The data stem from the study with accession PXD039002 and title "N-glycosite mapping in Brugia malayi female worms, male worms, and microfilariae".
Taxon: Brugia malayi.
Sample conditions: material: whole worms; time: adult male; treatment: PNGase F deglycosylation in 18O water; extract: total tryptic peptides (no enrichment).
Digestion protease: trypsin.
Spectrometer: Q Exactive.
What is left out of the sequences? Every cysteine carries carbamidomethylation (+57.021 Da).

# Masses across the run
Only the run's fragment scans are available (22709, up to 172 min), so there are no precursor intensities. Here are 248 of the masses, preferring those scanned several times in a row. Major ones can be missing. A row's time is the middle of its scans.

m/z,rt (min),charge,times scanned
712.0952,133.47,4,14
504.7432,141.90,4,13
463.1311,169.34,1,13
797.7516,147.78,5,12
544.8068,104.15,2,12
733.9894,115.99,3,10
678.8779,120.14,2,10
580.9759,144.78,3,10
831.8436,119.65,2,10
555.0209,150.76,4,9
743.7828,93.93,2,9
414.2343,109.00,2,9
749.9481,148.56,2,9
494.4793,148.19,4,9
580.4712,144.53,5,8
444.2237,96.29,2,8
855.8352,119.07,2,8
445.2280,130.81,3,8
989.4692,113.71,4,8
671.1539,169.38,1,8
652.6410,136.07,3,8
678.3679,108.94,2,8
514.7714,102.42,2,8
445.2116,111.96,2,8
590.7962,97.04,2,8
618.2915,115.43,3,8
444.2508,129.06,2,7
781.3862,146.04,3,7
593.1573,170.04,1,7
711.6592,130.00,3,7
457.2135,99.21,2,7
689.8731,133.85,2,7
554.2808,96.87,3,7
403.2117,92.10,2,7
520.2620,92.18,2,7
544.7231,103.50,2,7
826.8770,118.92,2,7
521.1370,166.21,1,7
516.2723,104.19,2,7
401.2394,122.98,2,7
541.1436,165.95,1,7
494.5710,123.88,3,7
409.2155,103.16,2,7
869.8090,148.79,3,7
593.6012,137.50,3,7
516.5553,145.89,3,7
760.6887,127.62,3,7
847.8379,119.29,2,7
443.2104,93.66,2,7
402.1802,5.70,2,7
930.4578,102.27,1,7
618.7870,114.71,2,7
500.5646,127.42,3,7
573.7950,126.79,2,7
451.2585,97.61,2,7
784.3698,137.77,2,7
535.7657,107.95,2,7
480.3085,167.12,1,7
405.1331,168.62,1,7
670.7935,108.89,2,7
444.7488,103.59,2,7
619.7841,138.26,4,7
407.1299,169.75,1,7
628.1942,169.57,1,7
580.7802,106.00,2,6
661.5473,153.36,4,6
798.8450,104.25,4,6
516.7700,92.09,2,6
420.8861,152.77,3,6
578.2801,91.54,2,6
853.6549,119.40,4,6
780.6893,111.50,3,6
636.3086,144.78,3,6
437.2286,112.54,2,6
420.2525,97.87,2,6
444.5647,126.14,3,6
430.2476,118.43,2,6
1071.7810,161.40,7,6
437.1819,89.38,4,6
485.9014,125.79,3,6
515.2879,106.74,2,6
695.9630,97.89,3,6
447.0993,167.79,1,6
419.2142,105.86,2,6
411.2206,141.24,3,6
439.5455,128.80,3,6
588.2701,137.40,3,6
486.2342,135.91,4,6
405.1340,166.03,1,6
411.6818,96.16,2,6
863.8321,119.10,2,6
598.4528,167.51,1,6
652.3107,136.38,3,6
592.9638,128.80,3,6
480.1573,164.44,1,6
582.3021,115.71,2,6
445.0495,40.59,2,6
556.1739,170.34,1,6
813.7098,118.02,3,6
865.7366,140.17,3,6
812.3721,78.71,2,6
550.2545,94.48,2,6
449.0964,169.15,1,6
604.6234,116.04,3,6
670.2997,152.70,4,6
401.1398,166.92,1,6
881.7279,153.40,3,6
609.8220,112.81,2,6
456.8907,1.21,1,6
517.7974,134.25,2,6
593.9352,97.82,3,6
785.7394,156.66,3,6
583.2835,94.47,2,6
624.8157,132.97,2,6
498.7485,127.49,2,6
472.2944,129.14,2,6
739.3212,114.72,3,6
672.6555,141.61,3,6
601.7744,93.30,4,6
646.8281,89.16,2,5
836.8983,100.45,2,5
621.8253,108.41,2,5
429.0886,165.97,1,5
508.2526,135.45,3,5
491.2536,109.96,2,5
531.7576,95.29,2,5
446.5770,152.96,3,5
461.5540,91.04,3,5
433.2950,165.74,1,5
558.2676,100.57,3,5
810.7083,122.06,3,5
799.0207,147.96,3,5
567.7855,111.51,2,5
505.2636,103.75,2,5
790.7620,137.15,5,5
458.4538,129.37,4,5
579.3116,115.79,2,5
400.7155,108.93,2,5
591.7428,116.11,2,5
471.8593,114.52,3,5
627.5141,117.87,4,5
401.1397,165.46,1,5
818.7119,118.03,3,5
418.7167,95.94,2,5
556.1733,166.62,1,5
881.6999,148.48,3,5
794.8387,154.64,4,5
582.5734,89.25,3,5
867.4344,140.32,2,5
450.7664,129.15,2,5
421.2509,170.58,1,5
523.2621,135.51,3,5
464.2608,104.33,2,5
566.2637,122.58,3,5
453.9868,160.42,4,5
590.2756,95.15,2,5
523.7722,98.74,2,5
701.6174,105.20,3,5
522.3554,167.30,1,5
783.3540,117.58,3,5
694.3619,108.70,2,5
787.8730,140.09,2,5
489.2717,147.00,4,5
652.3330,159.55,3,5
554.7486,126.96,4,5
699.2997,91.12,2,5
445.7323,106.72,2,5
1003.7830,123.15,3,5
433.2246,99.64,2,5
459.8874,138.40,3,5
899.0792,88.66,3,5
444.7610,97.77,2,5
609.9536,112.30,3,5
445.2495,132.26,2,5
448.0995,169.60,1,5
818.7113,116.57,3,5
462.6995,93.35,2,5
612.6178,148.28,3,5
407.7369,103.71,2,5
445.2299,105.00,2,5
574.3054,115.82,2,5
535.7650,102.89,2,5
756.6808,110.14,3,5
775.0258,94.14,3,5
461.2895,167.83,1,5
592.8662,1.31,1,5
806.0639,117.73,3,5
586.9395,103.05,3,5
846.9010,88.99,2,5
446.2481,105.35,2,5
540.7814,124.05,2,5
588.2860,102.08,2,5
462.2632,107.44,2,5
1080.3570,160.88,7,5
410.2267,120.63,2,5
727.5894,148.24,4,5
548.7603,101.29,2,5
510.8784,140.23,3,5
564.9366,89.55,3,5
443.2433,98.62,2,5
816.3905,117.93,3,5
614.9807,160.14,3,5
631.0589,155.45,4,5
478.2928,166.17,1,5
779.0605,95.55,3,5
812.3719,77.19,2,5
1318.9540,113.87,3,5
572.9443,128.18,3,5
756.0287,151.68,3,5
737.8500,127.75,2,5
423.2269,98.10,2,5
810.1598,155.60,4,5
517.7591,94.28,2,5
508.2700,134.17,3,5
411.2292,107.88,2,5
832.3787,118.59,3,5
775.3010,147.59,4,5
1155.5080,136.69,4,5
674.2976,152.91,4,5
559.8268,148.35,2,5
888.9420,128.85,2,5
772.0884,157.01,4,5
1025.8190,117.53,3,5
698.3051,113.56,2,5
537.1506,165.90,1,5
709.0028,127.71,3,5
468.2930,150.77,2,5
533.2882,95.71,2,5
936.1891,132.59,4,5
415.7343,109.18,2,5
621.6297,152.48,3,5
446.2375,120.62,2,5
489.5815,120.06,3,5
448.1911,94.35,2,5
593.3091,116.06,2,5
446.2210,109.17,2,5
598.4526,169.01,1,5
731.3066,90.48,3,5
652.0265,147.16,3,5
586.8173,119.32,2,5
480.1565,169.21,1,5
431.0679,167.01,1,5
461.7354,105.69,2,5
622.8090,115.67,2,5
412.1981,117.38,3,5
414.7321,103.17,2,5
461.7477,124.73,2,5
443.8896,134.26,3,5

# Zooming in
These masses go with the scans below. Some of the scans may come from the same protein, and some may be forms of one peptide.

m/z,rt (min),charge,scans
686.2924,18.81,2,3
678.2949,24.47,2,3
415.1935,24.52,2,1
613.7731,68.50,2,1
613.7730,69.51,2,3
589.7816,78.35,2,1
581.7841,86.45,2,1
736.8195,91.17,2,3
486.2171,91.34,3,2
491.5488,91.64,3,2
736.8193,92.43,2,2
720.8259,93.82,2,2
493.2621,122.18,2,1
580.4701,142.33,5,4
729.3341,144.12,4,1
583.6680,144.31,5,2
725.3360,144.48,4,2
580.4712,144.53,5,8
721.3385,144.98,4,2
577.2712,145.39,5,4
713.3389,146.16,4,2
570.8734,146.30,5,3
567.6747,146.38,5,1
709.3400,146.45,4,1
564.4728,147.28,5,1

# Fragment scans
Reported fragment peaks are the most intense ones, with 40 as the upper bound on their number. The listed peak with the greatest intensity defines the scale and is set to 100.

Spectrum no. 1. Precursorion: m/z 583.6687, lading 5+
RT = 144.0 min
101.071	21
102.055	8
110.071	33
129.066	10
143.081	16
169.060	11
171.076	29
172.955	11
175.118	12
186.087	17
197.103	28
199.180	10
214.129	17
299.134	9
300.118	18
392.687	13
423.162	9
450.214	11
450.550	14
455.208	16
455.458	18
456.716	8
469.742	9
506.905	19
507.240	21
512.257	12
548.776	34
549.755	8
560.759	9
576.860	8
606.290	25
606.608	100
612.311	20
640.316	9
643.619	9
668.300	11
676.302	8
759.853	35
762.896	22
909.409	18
Match: GRP[Oxidation]GQQGSQGQP[Oxidation]GEP[Oxidation]GHDGTP[Oxidation]GRP[Oxidation]GPP[Oxidation]GR - very low
Interpreted peaks:
175.118 y1
612.311 y6
469.742 y9²⁺
548.776 y11²⁺
606.290 y12²⁺
450.214 y13³⁺
759.853 y15²⁺
506.905 y15³⁺
909.409 y18²⁺
606.608 y18³⁺
668.300 y20³⁺
214.129 b2
512.257 b5
640.316 b6
392.687 b8²⁺
456.716 b9²⁺
197.103 b2-NH3
143.081 int. P[Oxidation]G-CO
171.076 int. P[Oxidation]G
186.087 int. GQ
299.134 int. P[Oxidation]GQ
300.118 int. P[Oxidation]GE
423.162 int. P[Oxidation]GHD
101.071 immonium Q
102.055 immonium E
110.071 immonium H
450.550 y13³⁺ isotope
507.240 y15³⁺ isotope

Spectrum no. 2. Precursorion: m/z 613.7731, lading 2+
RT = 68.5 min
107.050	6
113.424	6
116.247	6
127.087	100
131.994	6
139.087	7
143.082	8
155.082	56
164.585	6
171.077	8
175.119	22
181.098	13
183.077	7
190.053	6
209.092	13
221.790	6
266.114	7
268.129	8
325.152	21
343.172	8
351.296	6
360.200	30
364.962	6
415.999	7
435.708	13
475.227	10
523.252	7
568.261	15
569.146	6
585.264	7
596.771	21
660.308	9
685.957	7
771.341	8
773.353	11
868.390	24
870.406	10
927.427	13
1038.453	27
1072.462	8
Match: GP[Oxidation]P[Oxidation]GP[Oxidation]P[Oxidation]GQDGQR - low
Interpreted peaks:
175.119 y1
360.200 y3
475.227 y4
660.308 y6
773.353 y7
585.264 y11²⁺
171.077 b2
343.172 y3-NH3
868.390 y8-H2O
1038.453 y10-H2O
266.114 b3-H2O
143.082 a2

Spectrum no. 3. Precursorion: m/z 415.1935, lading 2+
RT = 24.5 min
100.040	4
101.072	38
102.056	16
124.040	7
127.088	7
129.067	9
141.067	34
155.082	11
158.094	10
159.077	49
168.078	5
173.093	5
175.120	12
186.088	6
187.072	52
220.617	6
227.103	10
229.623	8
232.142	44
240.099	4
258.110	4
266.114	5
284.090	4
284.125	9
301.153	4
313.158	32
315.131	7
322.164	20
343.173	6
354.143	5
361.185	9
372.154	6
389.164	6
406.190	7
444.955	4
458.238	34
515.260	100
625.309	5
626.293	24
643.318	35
Match: GEQGPEGR - high
Interpreted peaks:
175.120 y1
232.142 y2
361.185 y3
458.238 y4
229.623 y4²⁺
515.260 y5
643.318 y6
322.164 y6²⁺
187.072 b2
315.131 b3
372.154 b4
158.094 y1-NH3
343.173 y3-H2O
220.617 y4-H2O²⁺
625.309 y6-H2O
626.293 y6-NH3
313.158 y6-H2O²⁺
354.143 b4-H2O
159.077 a2
406.190 precursor-H2O²⁺
127.088 int. GP-CO
155.082 int. GP
186.088 int. QG
227.103 int. PE
240.099 int. EQ-H2O
258.110 int. EQ
266.114 int. GPE-H2O
284.125 int. GPE
101.072 immonium Q
102.056 immonium E

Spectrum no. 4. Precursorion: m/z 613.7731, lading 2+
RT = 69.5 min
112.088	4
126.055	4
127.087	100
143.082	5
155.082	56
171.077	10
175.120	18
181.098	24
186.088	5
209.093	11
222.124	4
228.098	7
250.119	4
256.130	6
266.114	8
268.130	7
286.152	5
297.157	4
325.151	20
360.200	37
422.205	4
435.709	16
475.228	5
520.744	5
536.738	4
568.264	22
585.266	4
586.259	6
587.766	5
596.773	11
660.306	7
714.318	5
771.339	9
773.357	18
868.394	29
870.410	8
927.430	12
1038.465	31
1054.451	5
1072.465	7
Match: no confident match

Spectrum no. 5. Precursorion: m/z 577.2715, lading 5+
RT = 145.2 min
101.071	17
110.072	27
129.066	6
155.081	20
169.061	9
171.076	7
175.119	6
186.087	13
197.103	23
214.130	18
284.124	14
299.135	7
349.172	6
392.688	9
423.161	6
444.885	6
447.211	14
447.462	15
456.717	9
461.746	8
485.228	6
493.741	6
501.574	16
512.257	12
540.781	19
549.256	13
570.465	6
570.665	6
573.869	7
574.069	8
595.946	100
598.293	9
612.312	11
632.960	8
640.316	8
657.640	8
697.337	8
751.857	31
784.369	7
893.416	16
Match: GRP[Oxidation]GQQGSQGQPGEP[Oxidation]GHDGTPGRP[Oxidation]GPP[Oxidation]GR - low
Interpreted peaks:
175.119 y1
612.312 y6
461.746 y9²⁺
540.781 y11²⁺
598.293 y12²⁺
444.885 y13³⁺
751.857 y15²⁺
501.574 y15³⁺
893.416 y18²⁺
595.946 y18³⁺
657.640 y20³⁺
214.130 b2
512.257 b5
640.316 b6
697.337 b7
349.172 b7²⁺
784.369 b8
392.688 b8²⁺
456.717 b9²⁺
485.228 b10²⁺
549.256 b11²⁺
197.103 b2-NH3
573.869 precursor-NH3⁵⁺
155.081 int. PG
171.076 int. P[Oxidation]G
186.087 int. GQ
284.124 int. PGE
299.135 int. P[Oxidation]GQ
423.161 int. P[Oxidation]GHD
101.071 immonium Q
110.072 immonium H
574.069 precursor-NH3⁵⁺ isotope

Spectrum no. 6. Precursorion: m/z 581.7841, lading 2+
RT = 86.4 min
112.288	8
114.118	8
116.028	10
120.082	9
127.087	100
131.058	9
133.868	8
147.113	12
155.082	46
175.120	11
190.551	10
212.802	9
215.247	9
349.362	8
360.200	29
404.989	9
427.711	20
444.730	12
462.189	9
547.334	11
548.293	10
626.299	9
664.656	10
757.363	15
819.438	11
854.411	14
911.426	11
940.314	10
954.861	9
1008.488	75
Match: GPPGPPGQDGQR - high
Interpreted peaks:
175.120 y1
360.200 y3
757.363 y7
854.411 y8
427.711 y8²⁺
911.426 y9
1008.488 y10
155.082 b2
127.087 a2

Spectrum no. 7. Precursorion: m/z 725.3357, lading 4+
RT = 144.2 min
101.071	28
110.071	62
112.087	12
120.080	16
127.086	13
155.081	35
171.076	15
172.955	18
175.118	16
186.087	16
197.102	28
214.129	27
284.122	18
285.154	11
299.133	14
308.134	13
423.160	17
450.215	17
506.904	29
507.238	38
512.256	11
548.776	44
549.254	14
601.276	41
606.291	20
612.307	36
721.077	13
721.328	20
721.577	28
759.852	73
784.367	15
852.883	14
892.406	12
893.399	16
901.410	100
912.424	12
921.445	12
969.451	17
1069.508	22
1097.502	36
Match: GRP[Oxidation]GQQGSQGQPGEP[Oxidation]GHDGTP[Oxidation]GRP[Oxidation]GPP[Oxidation]GR - very low
Interpreted peaks:
175.118 y1
612.307 y6
548.776 y11²⁺
606.291 y12²⁺
450.215 y13³⁺
759.852 y15²⁺
506.904 y15³⁺
852.883 y17²⁺
901.410 y18²⁺
601.276 y18³⁺
214.129 b2
512.256 b5
784.367 b8
912.424 b9
969.451 b10
1097.502 b11
549.254 b11²⁺
921.445 y9-NH3
892.406 y18-H2O²⁺
197.102 b2-NH3
1069.508 a11
721.077 precursor-NH3⁴⁺
127.086 int. PG-CO
155.081 int. PG
171.076 int. P[Oxidation]G
186.087 int. GQ
284.122 int. PGE
299.133 int. P[Oxidation]GQ
308.134 int. P[Oxidation]GH
423.160 int. P[Oxidation]GHD
101.071 immonium Q
110.071 immonium H
112.087 immonium R-NH3
507.238 y15³⁺ isotope
721.328 precursor-NH3⁴⁺ isotope
721.577 precursor-NH3⁴⁺ 2nd isotope

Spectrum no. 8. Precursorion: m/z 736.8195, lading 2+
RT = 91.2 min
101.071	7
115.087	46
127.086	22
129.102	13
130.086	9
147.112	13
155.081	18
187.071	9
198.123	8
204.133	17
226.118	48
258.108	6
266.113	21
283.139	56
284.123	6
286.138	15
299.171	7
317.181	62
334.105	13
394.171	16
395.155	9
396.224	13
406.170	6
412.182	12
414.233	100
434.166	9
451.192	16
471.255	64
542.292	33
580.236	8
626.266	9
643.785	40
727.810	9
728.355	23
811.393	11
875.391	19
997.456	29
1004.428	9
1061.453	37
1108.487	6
Match: EGPQGEM[Oxidation]GEAGPP[Oxidation]GK - fairly high
Interpreted peaks:
147.112 y1
204.133 y2
317.181 y3
414.233 y4
471.255 y5
542.292 y6
728.355 y8
875.391 y9
1004.428 y10
1061.453 y11
643.785 y13²⁺
187.071 b2
284.123 b3
412.182 b4
129.102 y1-H2O
130.086 y1-NH3
299.171 y3-H2O
396.224 y4-H2O
811.393 y9-CH4SO
997.456 y11-CH4SO
266.113 b3-H2O
394.171 b4-H2O
395.155 b4-NH3
451.192 b5-H2O
580.236 b6-H2O
727.810 precursor-H2O²⁺
127.086 int. GP-CO
155.081 int. GP
198.123 int. PQ-CO
226.118 int. PQ
258.108 int. GEA
283.139 int. GPQ
334.105 int. GEM[Oxidation]
101.071 immonium Q

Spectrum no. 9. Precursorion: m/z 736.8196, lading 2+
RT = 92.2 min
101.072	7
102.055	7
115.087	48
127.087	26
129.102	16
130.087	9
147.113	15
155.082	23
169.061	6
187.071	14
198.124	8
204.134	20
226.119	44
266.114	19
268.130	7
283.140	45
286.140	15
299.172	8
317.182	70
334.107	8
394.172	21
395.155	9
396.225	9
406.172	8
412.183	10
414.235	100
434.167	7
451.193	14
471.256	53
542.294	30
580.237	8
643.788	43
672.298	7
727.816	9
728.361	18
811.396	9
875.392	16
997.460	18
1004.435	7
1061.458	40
The same precursor as scan 8. Shared peaks include scan 8's y4, y5, y6, y8, y9, y10, y11 and y13²⁺.
Match: EGPQGEM[Oxidation]GEAGPP[Oxidation]GK - fairly high
Interpreted peaks:
147.113 y1
204.134 y2
317.182 y3
414.235 y4
471.256 y5
542.294 y6
728.361 y8
875.392 y9
1004.435 y10
1061.458 y11
643.788 y13²⁺
672.298 y14²⁺
187.071 b2
412.183 b4
129.102 y1-H2O
130.087 y1-NH3
299.172 y3-H2O
396.225 y4-H2O
811.396 y9-CH4SO
997.460 y11-CH4SO
169.061 b2-H2O
266.114 b3-H2O
394.172 b4-H2O
395.155 b4-NH3
451.193 b5-H2O
580.237 b6-H2O
102.055 a1
727.816 precursor-H2O²⁺
127.087 int. GP-CO
155.082 int. GP
198.124 int. PQ-CO
226.119 int. PQ
268.130 int. GPP[Oxidation]
283.140 int. GPQ
334.107 int. GEM[Oxidation]
101.072 immonium Q

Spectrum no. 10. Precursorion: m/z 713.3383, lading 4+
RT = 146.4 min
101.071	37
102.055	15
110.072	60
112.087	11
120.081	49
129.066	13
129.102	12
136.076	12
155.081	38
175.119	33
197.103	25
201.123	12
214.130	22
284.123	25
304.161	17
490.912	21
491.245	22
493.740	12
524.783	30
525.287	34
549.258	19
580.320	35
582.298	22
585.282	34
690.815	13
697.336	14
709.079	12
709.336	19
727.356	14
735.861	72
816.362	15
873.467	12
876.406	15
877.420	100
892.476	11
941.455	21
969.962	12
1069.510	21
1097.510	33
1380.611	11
Match: GRP[Oxidation]GQQGSQGQPGEP[Oxidation]GHDGTPGRPGPPGR - very low
Interpreted peaks:
175.119 y1
580.320 y6
524.783 y11²⁺
582.298 y12²⁺
735.861 y15²⁺
490.912 y15³⁺
877.420 y18²⁺
585.282 y18³⁺
941.455 y19²⁺
969.962 y20²⁺
214.130 b2
697.336 b7
1097.510 b11
549.258 b11²⁺
1380.611 b14
690.815 b14²⁺
873.467 y9-NH3
727.356 y15-NH3²⁺
197.103 b2-NH3
1069.510 a11
709.079 precursor-NH3⁴⁺
155.081 int. PG
284.123 int. PGE
101.071 immonium Q
102.055 immonium E
110.072 immonium H
112.087 immonium R-NH3
491.245 y15³⁺ isotope
525.287 y11²⁺ isotope
709.336 precursor-NH3⁴⁺ isotope

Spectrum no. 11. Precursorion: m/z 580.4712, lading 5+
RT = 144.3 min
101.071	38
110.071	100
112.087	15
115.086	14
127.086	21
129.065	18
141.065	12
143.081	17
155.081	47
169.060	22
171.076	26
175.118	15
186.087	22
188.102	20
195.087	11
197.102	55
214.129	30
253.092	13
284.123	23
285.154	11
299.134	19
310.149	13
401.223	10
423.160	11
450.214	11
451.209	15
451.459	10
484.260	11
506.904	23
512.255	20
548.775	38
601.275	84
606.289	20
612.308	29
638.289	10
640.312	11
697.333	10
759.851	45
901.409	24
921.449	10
Match: GRP[Oxidation]GQQGSQGQPGEP[Oxidation]GHDGTP[Oxidation]GRP[Oxidation]GPP[Oxidation]GR - very low
Interpreted peaks:
175.118 y1
612.308 y6
548.775 y11²⁺
606.289 y12²⁺
450.214 y13³⁺
759.851 y15²⁺
506.904 y15³⁺
901.409 y18²⁺
601.275 y18³⁺
214.129 b2
512.255 b5
640.312 b6
697.333 b7
921.449 y9-NH3
197.102 b2-NH3
310.149 b3-NH3
484.260 a5
127.086 int. PG-CO
143.081 int. P[Oxidation]G-CO
155.081 int. PG
171.076 int. P[Oxidation]G
186.087 int. GQ
195.087 int. GH
253.092 int. HD
284.123 int. PGE
299.134 int. P[Oxidation]GQ
423.160 int. P[Oxidation]GHD
101.071 immonium Q
110.071 immonium H
112.087 immonium R-NH3

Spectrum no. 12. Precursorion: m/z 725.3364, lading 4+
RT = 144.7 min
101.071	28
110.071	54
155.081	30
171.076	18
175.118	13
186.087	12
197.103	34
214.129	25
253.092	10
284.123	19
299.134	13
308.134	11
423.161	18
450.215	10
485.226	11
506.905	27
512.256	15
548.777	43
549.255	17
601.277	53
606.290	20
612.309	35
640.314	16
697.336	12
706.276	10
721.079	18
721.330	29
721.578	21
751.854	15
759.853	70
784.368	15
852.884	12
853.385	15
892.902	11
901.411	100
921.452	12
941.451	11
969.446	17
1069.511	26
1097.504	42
Match: GRP[Oxidation]GQQGSQGQPGEP[Oxidation]GHDGTP[Oxidation]GRP[Oxidation]GPP[Oxidation]GR - low
Interpreted peaks:
175.118 y1
612.309 y6
548.777 y11²⁺
606.290 y12²⁺
450.215 y13³⁺
759.853 y15²⁺
506.905 y15³⁺
852.884 y17²⁺
901.411 y18²⁺
601.277 y18³⁺
214.129 b2
512.256 b5
640.314 b6
697.336 b7
784.368 b8
969.446 b10
485.226 b10²⁺
1097.504 b11
549.255 b11²⁺
921.452 y9-NH3
197.103 b2-NH3
941.451 a10
1069.511 a11
721.079 precursor-NH3⁴⁺
155.081 int. PG
171.076 int. P[Oxidation]G
186.087 int. GQ
253.092 int. HD
284.123 int. PGE
299.134 int. P[Oxidation]GQ
308.134 int. P[Oxidation]GH
423.161 int. P[Oxidation]GHD
101.071 immonium Q
110.071 immonium H
721.330 precursor-NH3⁴⁺ isotope
721.578 precursor-NH3⁴⁺ 2nd isotope
853.385 y17²⁺ isotope

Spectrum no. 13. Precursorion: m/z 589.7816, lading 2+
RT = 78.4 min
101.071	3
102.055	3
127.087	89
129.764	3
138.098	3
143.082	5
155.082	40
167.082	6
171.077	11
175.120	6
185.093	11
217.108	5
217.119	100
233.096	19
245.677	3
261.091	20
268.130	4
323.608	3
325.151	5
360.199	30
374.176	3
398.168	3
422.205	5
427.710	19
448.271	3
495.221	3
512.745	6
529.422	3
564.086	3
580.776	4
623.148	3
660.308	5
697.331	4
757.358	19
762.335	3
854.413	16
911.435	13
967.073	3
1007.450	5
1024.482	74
Against scan 6, the neutral mass is about 16.00 Da heavier. The peaks in common include that scan's b2, y1, y3, y7, y8, y8²⁺ and y9. Moved by the same mass: scan 6's y10 to 1024.482.
Match: GPP[Oxidation]GPPGQDGQR - fairly high
Interpreted peaks:
175.120 y1
360.199 y3
660.308 y6
757.358 y7
854.413 y8
427.710 y8²⁺
911.435 y9
1024.482 y10
512.745 y10²⁺
155.082 b2
268.130 b3
325.151 b4
422.205 b5
1007.450 y10-NH3
127.087 a2
580.776 precursor-H2O²⁺
143.082 int. P[Oxidation]G-CO
171.077 int. P[Oxidation]G
398.168 int. PGQD
495.221 int. PPGQD
101.071 immonium Q

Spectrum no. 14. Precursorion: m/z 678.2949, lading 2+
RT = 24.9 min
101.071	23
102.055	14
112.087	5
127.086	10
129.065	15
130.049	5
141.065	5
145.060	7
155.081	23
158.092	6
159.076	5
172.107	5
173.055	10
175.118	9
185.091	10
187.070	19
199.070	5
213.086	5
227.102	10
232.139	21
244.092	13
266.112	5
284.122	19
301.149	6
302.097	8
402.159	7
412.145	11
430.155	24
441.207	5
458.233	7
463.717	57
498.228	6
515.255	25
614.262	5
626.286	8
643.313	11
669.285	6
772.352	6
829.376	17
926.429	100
Against scan 3, this peptide measures about 526.20 Da heavier. The peaks in common include that scan's y1, y2, y4, y5 and y6.
Match: GADGEPGEQGPEGR - high
Interpreted peaks:
175.118 y1
232.139 y2
458.233 y4
515.255 y5
643.313 y6
772.352 y7
829.376 y8
926.429 y9
463.717 y9²⁺
614.262 y12²⁺
129.065 b2
244.092 b3
430.155 b5
158.092 y1-NH3
441.207 y4-NH3
498.228 y5-NH3
626.286 y6-NH3
412.145 b5-H2O
101.071 a2
402.159 a5
669.285 precursor-H2O²⁺
127.086 int. PG-CO
145.060 int. DG-CO
155.081 int. PG
159.076 int. AD-CO
173.055 int. DG
187.070 int. AD
227.102 int. EP
266.112 int. GEP-H2O
284.122 int. GEP
302.097 int. DGE
102.055 immonium E
112.087 immonium R-NH3

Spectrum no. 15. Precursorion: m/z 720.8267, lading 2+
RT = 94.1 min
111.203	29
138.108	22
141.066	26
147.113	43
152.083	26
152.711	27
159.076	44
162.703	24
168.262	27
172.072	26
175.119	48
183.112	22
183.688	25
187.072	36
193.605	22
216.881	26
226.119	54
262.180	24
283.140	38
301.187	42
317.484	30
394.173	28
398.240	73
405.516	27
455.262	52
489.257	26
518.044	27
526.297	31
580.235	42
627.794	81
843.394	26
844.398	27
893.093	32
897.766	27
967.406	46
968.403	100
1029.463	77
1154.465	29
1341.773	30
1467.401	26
Compared with scan 8, this peptide measures about 31.99 Da lighter. Shared peaks include that scan's b2 and y1. Shifted by that mass, divided by the ion's charge: scan 8's y9 to 843.394, y11 to 1029.463, y13²⁺ to 627.794.
Match: EGPQGEMGEAGPPGK - high
Interpreted peaks:
147.113 y1
301.187 y3
398.240 y4
455.262 y5
526.297 y6
843.394 y9
1029.463 y11
627.794 y13²⁺
187.072 b2
394.173 b4-H2O
580.235 b6-H2O
159.076 a2
226.119 int. AGP
283.140 int. GPQ
844.398 y9 isotope

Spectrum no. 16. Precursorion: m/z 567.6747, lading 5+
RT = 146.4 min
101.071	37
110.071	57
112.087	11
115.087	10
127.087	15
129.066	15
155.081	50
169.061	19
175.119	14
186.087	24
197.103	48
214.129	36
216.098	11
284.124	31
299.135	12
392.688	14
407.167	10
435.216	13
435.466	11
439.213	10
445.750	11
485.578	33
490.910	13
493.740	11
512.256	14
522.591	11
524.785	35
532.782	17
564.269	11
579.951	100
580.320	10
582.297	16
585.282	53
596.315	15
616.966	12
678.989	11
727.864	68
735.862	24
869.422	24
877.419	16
Match: GRP[Oxidation]GQQGSQGQPGEPGHDGTPGRPGPPGR - very low
Interpreted peaks:
175.119 y1
580.320 y6
445.750 y9²⁺
524.785 y11²⁺
582.297 y12²⁺
727.864 y15²⁺
485.578 y15³⁺
869.422 y18²⁺
579.951 y18³⁺
214.129 b2
512.256 b5
392.688 b8²⁺
197.103 b2-NH3
564.269 precursor-NH3⁵⁺
127.087 int. PG-CO
155.081 int. PG
186.087 int. GQ
216.098 int. SQ
284.124 int. PGE
299.135 int. P[Oxidation]GQ
407.167 int. PGHD
101.071 immonium Q
110.071 immonium H
112.087 immonium R-NH3

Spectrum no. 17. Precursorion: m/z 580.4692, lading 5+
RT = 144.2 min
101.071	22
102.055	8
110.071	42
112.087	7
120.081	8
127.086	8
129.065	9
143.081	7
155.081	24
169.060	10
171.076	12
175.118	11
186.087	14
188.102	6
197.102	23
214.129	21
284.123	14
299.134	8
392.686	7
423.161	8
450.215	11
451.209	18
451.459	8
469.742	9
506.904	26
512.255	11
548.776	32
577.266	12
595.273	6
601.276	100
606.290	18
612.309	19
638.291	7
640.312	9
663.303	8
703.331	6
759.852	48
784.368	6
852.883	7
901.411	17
Match: GRP[Oxidation]GQQGSQGQPGEP[Oxidation]GHDGTP[Oxidation]GRP[Oxidation]GPP[Oxidation]GR - medium
Interpreted peaks:
175.118 y1
612.309 y6
469.742 y9²⁺
548.776 y11²⁺
606.290 y12²⁺
450.215 y13³⁺
703.331 y14²⁺
759.852 y15²⁺
506.904 y15³⁺
852.883 y17²⁺
901.411 y18²⁺
601.276 y18³⁺
214.129 b2
512.255 b5
640.312 b6
784.368 b8
392.686 b8²⁺
197.102 b2-NH3
127.086 int. PG-CO
143.081 int. P[Oxidation]G-CO
155.081 int. PG
171.076 int. P[Oxidation]G
186.087 int. GQ
284.123 int. PGE
299.134 int. P[Oxidation]GQ
423.161 int. P[Oxidation]GHD
101.071 immonium Q
102.055 immonium E
110.071 immonium H
112.087 immonium R-NH3

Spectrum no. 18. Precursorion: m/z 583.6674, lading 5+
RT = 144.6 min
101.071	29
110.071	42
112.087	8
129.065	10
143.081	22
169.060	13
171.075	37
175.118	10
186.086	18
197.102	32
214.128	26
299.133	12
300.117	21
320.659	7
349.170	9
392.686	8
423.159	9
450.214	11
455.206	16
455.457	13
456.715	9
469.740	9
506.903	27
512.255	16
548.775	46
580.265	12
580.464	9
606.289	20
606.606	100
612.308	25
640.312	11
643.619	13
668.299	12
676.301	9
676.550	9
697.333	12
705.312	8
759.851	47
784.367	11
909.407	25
Match: GRP[Oxidation]GQQGSQGQP[Oxidation]GEP[Oxidation]GHDGTP[Oxidation]GRP[Oxidation]GPP[Oxidation]GR - medium
Interpreted peaks:
175.118 y1
612.308 y6
469.740 y9²⁺
548.775 y11²⁺
606.289 y12²⁺
450.214 y13³⁺
759.851 y15²⁺
506.903 y15³⁺
909.407 y18²⁺
606.606 y18³⁺
668.299 y20³⁺
214.128 b2
512.255 b5
640.312 b6
320.659 b6²⁺
697.333 b7
349.170 b7²⁺
784.367 b8
392.686 b8²⁺
456.715 b9²⁺
197.102 b2-NH3
580.265 precursor-NH3⁵⁺
143.081 int. P[Oxidation]G-CO
171.075 int. P[Oxidation]G
186.086 int. GQ
299.133 int. P[Oxidation]GQ
300.117 int. P[Oxidation]GE
423.159 int. P[Oxidation]GHD
101.071 immonium Q
110.071 immonium H
112.087 immonium R-NH3
580.464 precursor-NH3⁵⁺ isotope

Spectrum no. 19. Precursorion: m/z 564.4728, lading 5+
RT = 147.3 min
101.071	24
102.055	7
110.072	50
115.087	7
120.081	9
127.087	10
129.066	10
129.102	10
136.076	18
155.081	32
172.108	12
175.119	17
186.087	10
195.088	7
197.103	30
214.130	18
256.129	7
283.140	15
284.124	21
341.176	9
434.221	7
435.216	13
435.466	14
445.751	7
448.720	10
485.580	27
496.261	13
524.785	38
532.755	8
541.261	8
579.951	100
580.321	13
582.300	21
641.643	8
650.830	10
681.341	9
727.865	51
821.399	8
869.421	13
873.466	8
Match: GRPGQQGSQGQPGEPGHDGTPGRPGPPGR - fairly high
Interpreted peaks:
175.119 y1
580.321 y6
445.751 y9²⁺
524.785 y11²⁺
582.300 y12²⁺
650.830 y13²⁺
434.221 y13³⁺
727.865 y15²⁺
485.580 y15³⁺
869.421 y18²⁺
579.951 y18³⁺
641.643 y20³⁺
214.130 b2
496.261 b5
681.341 b7
341.176 b7²⁺
448.720 b9²⁺
541.261 b11²⁺
873.466 y9-NH3
197.103 b2-NH3
127.087 int. PG-CO
155.081 int. PG
186.087 int. GQ
195.088 int. GH
256.129 int. GTP
283.140 int. PGQ
284.124 int. PGE
101.071 immonium Q
102.055 immonium E
110.072 immonium H

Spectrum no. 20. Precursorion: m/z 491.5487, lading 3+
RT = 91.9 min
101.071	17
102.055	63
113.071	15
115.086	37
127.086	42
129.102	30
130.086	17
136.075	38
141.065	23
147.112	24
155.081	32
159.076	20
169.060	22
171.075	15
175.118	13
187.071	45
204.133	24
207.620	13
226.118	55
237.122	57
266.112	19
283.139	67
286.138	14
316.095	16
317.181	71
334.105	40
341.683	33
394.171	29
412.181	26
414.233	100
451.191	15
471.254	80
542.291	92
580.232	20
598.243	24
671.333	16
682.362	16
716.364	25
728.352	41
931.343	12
The same neutral mass as scan 8, in a different charge state. Recurring here: that scan's b4, y1, y2, y3, y4, y5, y6 and y8.
Match: EGPQGEM[Oxidation]GEAGPP[Oxidation]GK - fairly high
Interpreted peaks:
147.112 y1
204.133 y2
317.181 y3
414.233 y4
207.620 y4²⁺
471.254 y5
542.291 y6
671.333 y7
728.352 y8
187.071 b2
412.181 b4
598.243 b6
931.343 b9
129.102 y1-H2O
130.086 y1-NH3
169.060 b2-H2O
266.112 b3-H2O
394.171 b4-H2O
451.191 b5-H2O
580.232 b6-H2O
102.055 a1
159.076 a2
127.086 int. GP-CO
155.081 int. GP
171.075 int. P[Oxidation]G
226.118 int. PQ
283.139 int. GPQ
316.095 int. GEM[Oxidation]-H2O
334.105 int. GEM[Oxidation]
101.071 immonium Q

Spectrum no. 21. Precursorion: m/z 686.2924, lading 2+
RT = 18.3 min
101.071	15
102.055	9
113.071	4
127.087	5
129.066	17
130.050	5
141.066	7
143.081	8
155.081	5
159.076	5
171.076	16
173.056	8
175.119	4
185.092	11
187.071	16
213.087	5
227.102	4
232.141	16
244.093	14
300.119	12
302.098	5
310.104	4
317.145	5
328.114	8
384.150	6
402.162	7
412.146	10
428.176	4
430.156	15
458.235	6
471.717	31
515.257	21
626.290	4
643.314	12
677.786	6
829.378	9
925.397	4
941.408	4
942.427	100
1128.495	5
Against scan 14, the neutral mass is about 16.00 Da heavier. The peaks in common include that scan's b3, b5, y1, y2, y4, y5, y6 and y8. Shifted by that mass, divided by the ion's charge: that scan's y9 to 942.427, y9²⁺ to 471.717.
Match: GADGEP[Oxidation]GEQGPEGR - fairly high
Interpreted peaks:
175.119 y1
232.141 y2
458.235 y4
515.257 y5
643.314 y6
829.378 y8
942.427 y9
471.717 y9²⁺
1128.495 y11
129.066 b2
244.093 b3
430.156 b5
626.290 y6-NH3
925.397 y9-NH3
412.146 b5-H2O
101.071 a2
402.162 a5
127.087 int. GP-CO
143.081 int. P[Oxidation]G-CO
155.081 int. GP
159.076 int. AD-CO
171.076 int. P[Oxidation]G
173.056 int. DG
187.071 int. AD
227.102 int. PE
300.119 int. GEP[Oxidation]
302.098 int. DGE
428.176 int. P[Oxidation]GEQ
102.055 immonium E

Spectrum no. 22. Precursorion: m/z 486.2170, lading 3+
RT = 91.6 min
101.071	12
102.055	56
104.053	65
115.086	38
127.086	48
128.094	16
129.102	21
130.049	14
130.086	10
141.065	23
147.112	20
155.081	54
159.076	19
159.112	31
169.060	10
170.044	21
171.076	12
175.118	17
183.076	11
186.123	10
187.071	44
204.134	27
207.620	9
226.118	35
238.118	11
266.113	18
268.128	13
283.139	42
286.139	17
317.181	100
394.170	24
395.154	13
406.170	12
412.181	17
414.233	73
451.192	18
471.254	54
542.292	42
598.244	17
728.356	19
Against scan 20, this peptide measures about 16.00 Da lighter. Recurring here: that scan's y1, y2, y3, y4, y4²⁺, y5, y6 and y8.
Match: EGPQGEMGEAGPP[Oxidation]GK - high
Interpreted peaks:
147.112 y1
204.134 y2
317.181 y3
414.233 y4
207.620 y4²⁺
471.254 y5
542.292 y6
728.356 y8
187.071 b2
412.181 b4
598.244 b6
129.102 y1-H2O
130.086 y1-NH3
186.123 y2-H2O
169.060 b2-H2O
266.113 b3-H2O
394.170 b4-H2O
395.154 b4-NH3
451.192 b5-H2O
102.055 a1
159.076 a2
127.086 int. GP-CO
155.081 int. GP
171.076 int. P[Oxidation]G
226.118 int. PQ
268.128 int. GPP[Oxidation]
283.139 int. GPQ
101.071 immonium Q
104.053 immonium M

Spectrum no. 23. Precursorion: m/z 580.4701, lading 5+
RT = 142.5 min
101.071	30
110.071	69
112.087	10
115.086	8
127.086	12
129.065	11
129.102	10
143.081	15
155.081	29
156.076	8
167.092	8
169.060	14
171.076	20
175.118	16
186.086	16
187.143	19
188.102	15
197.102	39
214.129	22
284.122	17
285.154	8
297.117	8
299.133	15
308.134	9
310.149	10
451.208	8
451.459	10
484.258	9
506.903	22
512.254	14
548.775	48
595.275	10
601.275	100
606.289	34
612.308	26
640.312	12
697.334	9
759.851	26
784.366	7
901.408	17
Match: GRP[Oxidation]GQQGSQGQPGEP[Oxidation]GHDGTP[Oxidation]GRP[Oxidation]GPP[Oxidation]GR - very low
Interpreted peaks:
175.118 y1
612.308 y6
548.775 y11²⁺
606.289 y12²⁺
759.851 y15²⁺
506.903 y15³⁺
901.408 y18²⁺
601.275 y18³⁺
214.129 b2
512.254 b5
640.312 b6
697.334 b7
784.366 b8
595.275 y6-NH3
197.102 b2-NH3
310.149 b3-NH3
484.258 a5
127.086 int. PG-CO
143.081 int. P[Oxidation]G-CO
155.081 int. PG
171.076 int. P[Oxidation]G
186.086 int. GQ
284.122 int. PGE
299.133 int. P[Oxidation]GQ
308.134 int. P[Oxidation]GH
101.071 immonium Q
110.071 immonium H
112.087 immonium R-NH3

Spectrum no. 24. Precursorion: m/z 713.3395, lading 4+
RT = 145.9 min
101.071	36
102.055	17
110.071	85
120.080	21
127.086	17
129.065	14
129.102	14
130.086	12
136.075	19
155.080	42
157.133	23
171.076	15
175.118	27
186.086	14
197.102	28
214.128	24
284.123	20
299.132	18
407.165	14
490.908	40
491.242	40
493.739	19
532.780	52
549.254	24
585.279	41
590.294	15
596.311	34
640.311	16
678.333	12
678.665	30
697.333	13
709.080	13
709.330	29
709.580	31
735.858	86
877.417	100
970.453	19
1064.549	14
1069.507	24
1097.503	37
Match: GRP[Oxidation]GQQGSQGQPGEPGHDGTPGRP[Oxidation]GPPGR - very low / GRP[Oxidation]GQQGSQGQPGEPGHDGTPGRPGPP[Oxidation]GR - very low
Too few site-determining ions to place the modification firmly.
Interpreted peaks (best match):
175.118 y1
596.311 y6
1064.549 y11
532.780 y11²⁺
590.294 y12²⁺
735.858 y15²⁺
490.908 y15³⁺
877.417 y18²⁺
585.279 y18³⁺
214.128 b2
640.311 b6
697.333 b7
1097.503 b11
549.254 b11²⁺
678.333 y14-H2O²⁺
197.102 b2-NH3
1069.507 a11
709.080 precursor-NH3⁴⁺
127.086 int. PG-CO
155.080 int. PG
171.076 int. P[Oxidation]G
186.086 int. GQ
284.123 int. PGE
299.132 int. P[Oxidation]GQ
407.165 int. PGHD
101.071 immonium Q
102.055 immonium E
110.071 immonium H
491.242 y15³⁺ isotope
709.330 precursor-NH3⁴⁺ isotope
709.580 precursor-NH3⁴⁺ 2nd isotope

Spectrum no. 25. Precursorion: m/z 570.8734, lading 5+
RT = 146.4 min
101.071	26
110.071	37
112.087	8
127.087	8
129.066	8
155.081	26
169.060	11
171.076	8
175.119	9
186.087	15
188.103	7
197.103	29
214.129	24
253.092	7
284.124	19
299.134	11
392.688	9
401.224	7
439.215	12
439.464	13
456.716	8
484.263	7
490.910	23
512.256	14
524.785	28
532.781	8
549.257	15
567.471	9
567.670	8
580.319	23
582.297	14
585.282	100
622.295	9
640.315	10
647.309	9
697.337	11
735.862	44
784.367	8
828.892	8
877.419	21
Match: GRP[Oxidation]GQQGSQGQPGEP[Oxidation]GHDGTPGRPGPPGR - very low
Interpreted peaks:
175.119 y1
580.319 y6
524.785 y11²⁺
582.297 y12²⁺
735.862 y15²⁺
490.910 y15³⁺
828.892 y17²⁺
877.419 y18²⁺
585.282 y18³⁺
214.129 b2
512.256 b5
640.315 b6
697.337 b7
784.367 b8
392.688 b8²⁺
456.716 b9²⁺
549.257 b11²⁺
197.103 b2-NH3
484.263 a5
567.471 precursor-NH3⁵⁺
127.087 int. PG-CO
155.081 int. PG
171.076 int. P[Oxidation]G
186.087 int. GQ
253.092 int. HD
284.124 int. PGE
299.134 int. P[Oxidation]GQ
101.071 immonium Q
110.071 immonium H
112.087 immonium R-NH3
567.670 precursor-NH3⁵⁺ isotope

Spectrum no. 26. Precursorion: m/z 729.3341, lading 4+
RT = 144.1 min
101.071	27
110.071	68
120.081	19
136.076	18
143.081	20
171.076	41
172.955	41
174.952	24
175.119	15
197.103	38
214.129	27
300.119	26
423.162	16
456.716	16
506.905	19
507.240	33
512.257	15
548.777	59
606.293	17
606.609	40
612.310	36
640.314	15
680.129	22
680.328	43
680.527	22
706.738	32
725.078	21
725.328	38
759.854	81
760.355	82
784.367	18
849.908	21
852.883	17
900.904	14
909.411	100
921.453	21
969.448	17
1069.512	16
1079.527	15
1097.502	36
Match: GRP[Oxidation]GQQGSQGQP[Oxidation]GEP[Oxidation]GHDGTP[Oxidation]GRP[Oxidation]GPP[Oxidation]GR - very low
Interpreted peaks:
175.119 y1
612.310 y6
548.777 y11²⁺
606.293 y12²⁺
759.854 y15²⁺
506.905 y15³⁺
852.883 y17²⁺
909.411 y18²⁺
606.609 y18³⁺
214.129 b2
512.257 b5
640.314 b6
784.367 b8
456.716 b9²⁺
969.448 b10
1097.502 b11
921.453 y9-NH3
1079.527 y11-NH3
900.904 y18-NH3²⁺
197.103 b2-NH3
1069.512 a11
725.078 precursor-NH3⁴⁺
143.081 int. P[Oxidation]G-CO
171.076 int. P[Oxidation]G
300.119 int. P[Oxidation]GE
423.162 int. P[Oxidation]GHD
101.071 immonium Q
110.071 immonium H
507.240 y15³⁺ isotope
725.328 precursor-NH3⁴⁺ isotope
760.355 y15²⁺ isotope

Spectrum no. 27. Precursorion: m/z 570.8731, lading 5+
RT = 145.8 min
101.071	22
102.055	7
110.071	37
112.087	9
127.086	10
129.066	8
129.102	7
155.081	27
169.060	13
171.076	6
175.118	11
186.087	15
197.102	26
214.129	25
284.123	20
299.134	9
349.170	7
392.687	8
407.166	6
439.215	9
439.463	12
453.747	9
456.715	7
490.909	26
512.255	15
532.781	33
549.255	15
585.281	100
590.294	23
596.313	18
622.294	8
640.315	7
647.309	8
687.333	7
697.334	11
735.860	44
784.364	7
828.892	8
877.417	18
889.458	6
Match: GRP[Oxidation]GQQGSQGQPGEPGHDGTPGRP[Oxidation]GPPGR - very low / GRP[Oxidation]GQQGSQGQPGEPGHDGTPGRPGPP[Oxidation]GR - very low
Too few site-determining ions to place the modification firmly.
Interpreted peaks (best match):
175.118 y1
596.313 y6
453.747 y9²⁺
532.781 y11²⁺
590.294 y12²⁺
687.333 y14²⁺
735.860 y15²⁺
490.909 y15³⁺
828.892 y17²⁺
877.417 y18²⁺
585.281 y18³⁺
214.129 b2
512.255 b5
640.315 b6
697.334 b7
349.170 b7²⁺
784.364 b8
392.687 b8²⁺
456.715 b9²⁺
549.255 b11²⁺
889.458 y9-NH3
197.102 b2-NH3
127.086 int. PG-CO
155.081 int. PG
171.076 int. P[Oxidation]G
186.087 int. GQ
284.123 int. PGE
299.134 int. P[Oxidation]GQ
407.166 int. PGHD
101.071 immonium Q
102.055 immonium E
110.071 immonium H
112.087 immonium R-NH3

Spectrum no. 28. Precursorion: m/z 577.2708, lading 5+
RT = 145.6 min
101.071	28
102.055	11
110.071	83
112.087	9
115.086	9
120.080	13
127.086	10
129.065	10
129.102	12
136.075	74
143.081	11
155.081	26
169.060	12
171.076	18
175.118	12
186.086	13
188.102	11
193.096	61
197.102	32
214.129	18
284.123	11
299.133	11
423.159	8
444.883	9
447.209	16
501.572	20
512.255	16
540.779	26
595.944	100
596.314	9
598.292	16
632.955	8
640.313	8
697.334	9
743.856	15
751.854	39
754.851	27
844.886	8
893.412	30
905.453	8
Match: GRP[Oxidation]GQQGSQGQPGEP[Oxidation]GHDGTP[Oxidation]GRP[Oxidation]GPPGR - very low / GRP[Oxidation]GQQGSQGQPGEP[Oxidation]GHDGTP[Oxidation]GRPGPP[Oxidation]GR - very low
Too few site-determining ions to place the modification firmly.
Interpreted peaks (best match):
175.118 y1
596.314 y6
540.779 y11²⁺
598.292 y12²⁺
444.883 y13³⁺
751.854 y15²⁺
501.572 y15³⁺
844.886 y17²⁺
893.412 y18²⁺
595.944 y18³⁺
214.129 b2
512.255 b5
640.313 b6
697.334 b7
905.453 y9-NH3
197.102 b2-NH3
127.086 int. PG-CO
143.081 int. P[Oxidation]G-CO
155.081 int. PG
171.076 int. P[Oxidation]G
186.086 int. GQ
284.123 int. PGE
299.133 int. P[Oxidation]GQ
423.159 int. P[Oxidation]GHD
101.071 immonium Q
102.055 immonium E
110.071 immonium H
112.087 immonium R-NH3

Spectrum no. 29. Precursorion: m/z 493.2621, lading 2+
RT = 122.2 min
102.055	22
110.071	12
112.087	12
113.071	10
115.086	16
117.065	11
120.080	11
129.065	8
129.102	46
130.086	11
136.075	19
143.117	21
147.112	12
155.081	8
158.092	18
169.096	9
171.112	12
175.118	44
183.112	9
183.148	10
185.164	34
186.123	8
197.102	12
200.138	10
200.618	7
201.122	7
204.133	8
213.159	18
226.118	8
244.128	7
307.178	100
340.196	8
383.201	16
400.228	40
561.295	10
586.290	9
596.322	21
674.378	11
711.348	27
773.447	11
Match: SGIDGRPGAR - low
Interpreted peaks:
175.118 y1
400.228 y4
307.178 y6²⁺
586.290 b6
158.092 y1-NH3
383.201 y4-NH3
596.322 y6-NH3
711.348 y7-NH3
117.065 a2
129.065 int. GA
143.117 int. GI-CO
155.081 int. PG
171.112 int. GI
226.118 int. PGA
112.087 immonium R-NH3

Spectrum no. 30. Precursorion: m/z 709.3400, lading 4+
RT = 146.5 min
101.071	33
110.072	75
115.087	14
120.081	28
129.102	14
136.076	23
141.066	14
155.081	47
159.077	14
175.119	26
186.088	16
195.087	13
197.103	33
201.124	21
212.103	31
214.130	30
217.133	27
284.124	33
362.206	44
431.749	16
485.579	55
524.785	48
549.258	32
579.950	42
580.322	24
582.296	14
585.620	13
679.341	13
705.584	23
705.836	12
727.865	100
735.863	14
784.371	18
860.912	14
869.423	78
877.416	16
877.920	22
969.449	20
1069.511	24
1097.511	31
Match: GRP[Oxidation]GQQGSQGQPGEPGHDGTPGRPGPPGR - very low
Interpreted peaks:
175.119 y1
580.322 y6
524.785 y11²⁺
582.296 y12²⁺
679.341 y14²⁺
727.865 y15²⁺
485.579 y15³⁺
869.423 y18²⁺
579.950 y18³⁺
1069.511 y22²⁺
214.130 b2
784.371 b8
969.449 b10
1097.511 b11
549.258 b11²⁺
860.912 y18-NH3²⁺
197.103 b2-NH3
141.066 int. GT-H2O
155.081 int. PG
159.077 int. GT
186.088 int. GQ
195.087 int. GH
284.124 int. PGE
101.071 immonium Q
110.072 immonium H

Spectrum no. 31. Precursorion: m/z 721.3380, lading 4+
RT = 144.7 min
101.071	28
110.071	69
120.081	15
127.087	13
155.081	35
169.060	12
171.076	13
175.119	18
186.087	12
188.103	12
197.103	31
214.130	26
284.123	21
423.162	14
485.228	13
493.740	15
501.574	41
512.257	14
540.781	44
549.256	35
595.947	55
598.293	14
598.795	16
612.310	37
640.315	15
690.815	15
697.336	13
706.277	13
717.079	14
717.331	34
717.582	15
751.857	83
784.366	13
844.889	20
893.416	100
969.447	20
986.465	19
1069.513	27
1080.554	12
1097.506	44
Match: GRP[Oxidation]GQQGSQGQPGEP[Oxidation]GHDGTPGRP[Oxidation]GPP[Oxidation]GR - very low
Interpreted peaks:
175.119 y1
612.310 y6
1080.554 y11
540.781 y11²⁺
598.293 y12²⁺
751.857 y15²⁺
501.574 y15³⁺
844.889 y17²⁺
893.416 y18²⁺
595.947 y18³⁺
214.130 b2
512.257 b5
640.315 b6
697.336 b7
784.366 b8
969.447 b10
485.228 b10²⁺
1097.506 b11
549.256 b11²⁺
690.815 b14²⁺
197.103 b2-NH3
1069.513 a11
717.079 precursor-NH3⁴⁺
127.087 int. PG-CO
155.081 int. PG
171.076 int. P[Oxidation]G
186.087 int. GQ
284.123 int. PGE
423.162 int. P[Oxidation]GHD
101.071 immonium Q
110.071 immonium H
598.795 y12²⁺ isotope
717.331 precursor-NH3⁴⁺ isotope
717.582 precursor-NH3⁴⁺ 2nd isotope

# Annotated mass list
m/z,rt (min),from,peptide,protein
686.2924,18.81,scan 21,GADGEP[Oxidation]GEQGPEGR,Bm2854 (A0A0K0J7S1)
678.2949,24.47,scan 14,GADGEPGEQGPEGR,Bm2854 (A0A0K0J7S1)
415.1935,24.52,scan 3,GEQGPEGR,Bm2854 (A0A0K0J7S1)
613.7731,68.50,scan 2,GP[Oxidation]P[Oxidation]GP[Oxidation]P[Oxidation]GQDGQR (only a guess),"Bm2854 (A0A0K0J7S1), if the peptide is right"
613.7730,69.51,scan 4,unassigned,-
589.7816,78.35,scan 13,GPP[Oxidation]GPPGQDGQR,Bm2854 (A0A0K0J7S1)
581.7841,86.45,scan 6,GPPGPPGQDGQR,Bm2854 (A0A0K0J7S1)
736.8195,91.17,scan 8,EGPQGEM[Oxidation]GEAGPP[Oxidation]GK,Bm2854 (A0A0K0J7S1)
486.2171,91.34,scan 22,EGPQGEMGEAGPP[Oxidation]GK,Bm2854 (A0A0K0J7S1)
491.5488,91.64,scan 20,EGPQGEM[Oxidation]GEAGPP[Oxidation]GK,Bm2854 (A0A0K0J7S1)
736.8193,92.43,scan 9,EGPQGEM[Oxidation]GEAGPP[Oxidation]GK,Bm2854 (A0A0K0J7S1)
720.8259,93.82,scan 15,EGPQGEMGEAGPPGK,Bm2854 (A0A0K0J7S1)
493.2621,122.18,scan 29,SGIDGRPGAR (uncertain),"Bm2854 (A0A0K0J7S1), if the peptide is right"
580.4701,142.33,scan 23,GRP[Oxidation]GQQGSQGQPGEP[Oxidation]GHDGTP[Oxidation]GRP[Oxidation]GPP[Oxidation]GR (only a guess),"Bm2854 (A0A0K0J7S1), if the peptide is right"
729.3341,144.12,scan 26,GRP[Oxidation]GQQGSQGQP[Oxidation]GEP[Oxidation]GHDGTP[Oxidation]GRP[Oxidation]GPP[Oxidation]GR (only a guess),"Bm2854 (A0A0K0J7S1), if the peptide is right"
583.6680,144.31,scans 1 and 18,GRP[Oxidation]GQQGSQGQP[Oxidation]GEP[Oxidation]GHDGTP[Oxidation]GRP[Oxidation]GPP[Oxidation]GR (uncertain),"Bm2854 (A0A0K0J7S1), if the peptide is right"
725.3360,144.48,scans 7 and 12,GRP[Oxidation]GQQGSQGQPGEP[Oxidation]GHDGTP[Oxidation]GRP[Oxidation]GPP[Oxidation]GR (uncertain),"Bm2854 (A0A0K0J7S1), if the peptide is right"
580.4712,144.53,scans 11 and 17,GRP[Oxidation]GQQGSQGQPGEP[Oxidation]GHDGTP[Oxidation]GRP[Oxidation]GPP[Oxidation]GR (uncertain),"Bm2854 (A0A0K0J7S1), if the peptide is right"
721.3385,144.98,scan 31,GRP[Oxidation]GQQGSQGQPGEP[Oxidation]GHDGTPGRP[Oxidation]GPP[Oxidation]GR (only a guess),"Bm2854 (A0A0K0J7S1), if the peptide is right"
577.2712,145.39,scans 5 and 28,GRP[Oxidation]GQQGSQGQPGEP[Oxidation]GHDGTPGRP[Oxidation]GPP[Oxidation]GR (uncertain),"Bm2854 (A0A0K0J7S1), if the peptide is right"
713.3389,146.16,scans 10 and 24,GRP[Oxidation]GQQGSQGQPGEP[Oxidation]GHDGTPGRPGPPGR (only a guess),"Bm2854 (A0A0K0J7S1), if the peptide is right"
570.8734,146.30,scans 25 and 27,GRP[Oxidation]GQQGSQGQPGEPGHDGTPGRP[Oxidation]GPPGR (only a guess),"Bm2854 (A0A0K0J7S1), if the peptide is right"
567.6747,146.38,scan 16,GRP[Oxidation]GQQGSQGQPGEPGHDGTPGRPGPPGR (only a guess),"Bm2854 (A0A0K0J7S1), if the peptide is right"
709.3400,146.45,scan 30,GRP[Oxidation]GQQGSQGQPGEPGHDGTPGRPGPPGR (only a guess),"Bm2854 (A0A0K0J7S1), if the peptide is right"
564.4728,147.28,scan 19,GRPGQQGSQGQPGEPGHDGTPGRPGPPGR,Bm2854 (A0A0K0J7S1)

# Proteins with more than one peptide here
- Scans 3, 6, 8, 9, 13, 14, 15, 19, 20, 21 and 22: 5 peptides of Bm2854 (Bm2854, A0A0K0J7S1). These scans cover residues 153-167, 178-206 and 225-250 of its 300 residues. Scans 1, 2, 5, 7, 10, 11, 12, 16, 17, 18, 23, 24, 25, 26, 27, 28, 29, 30 and 31 may belong here too.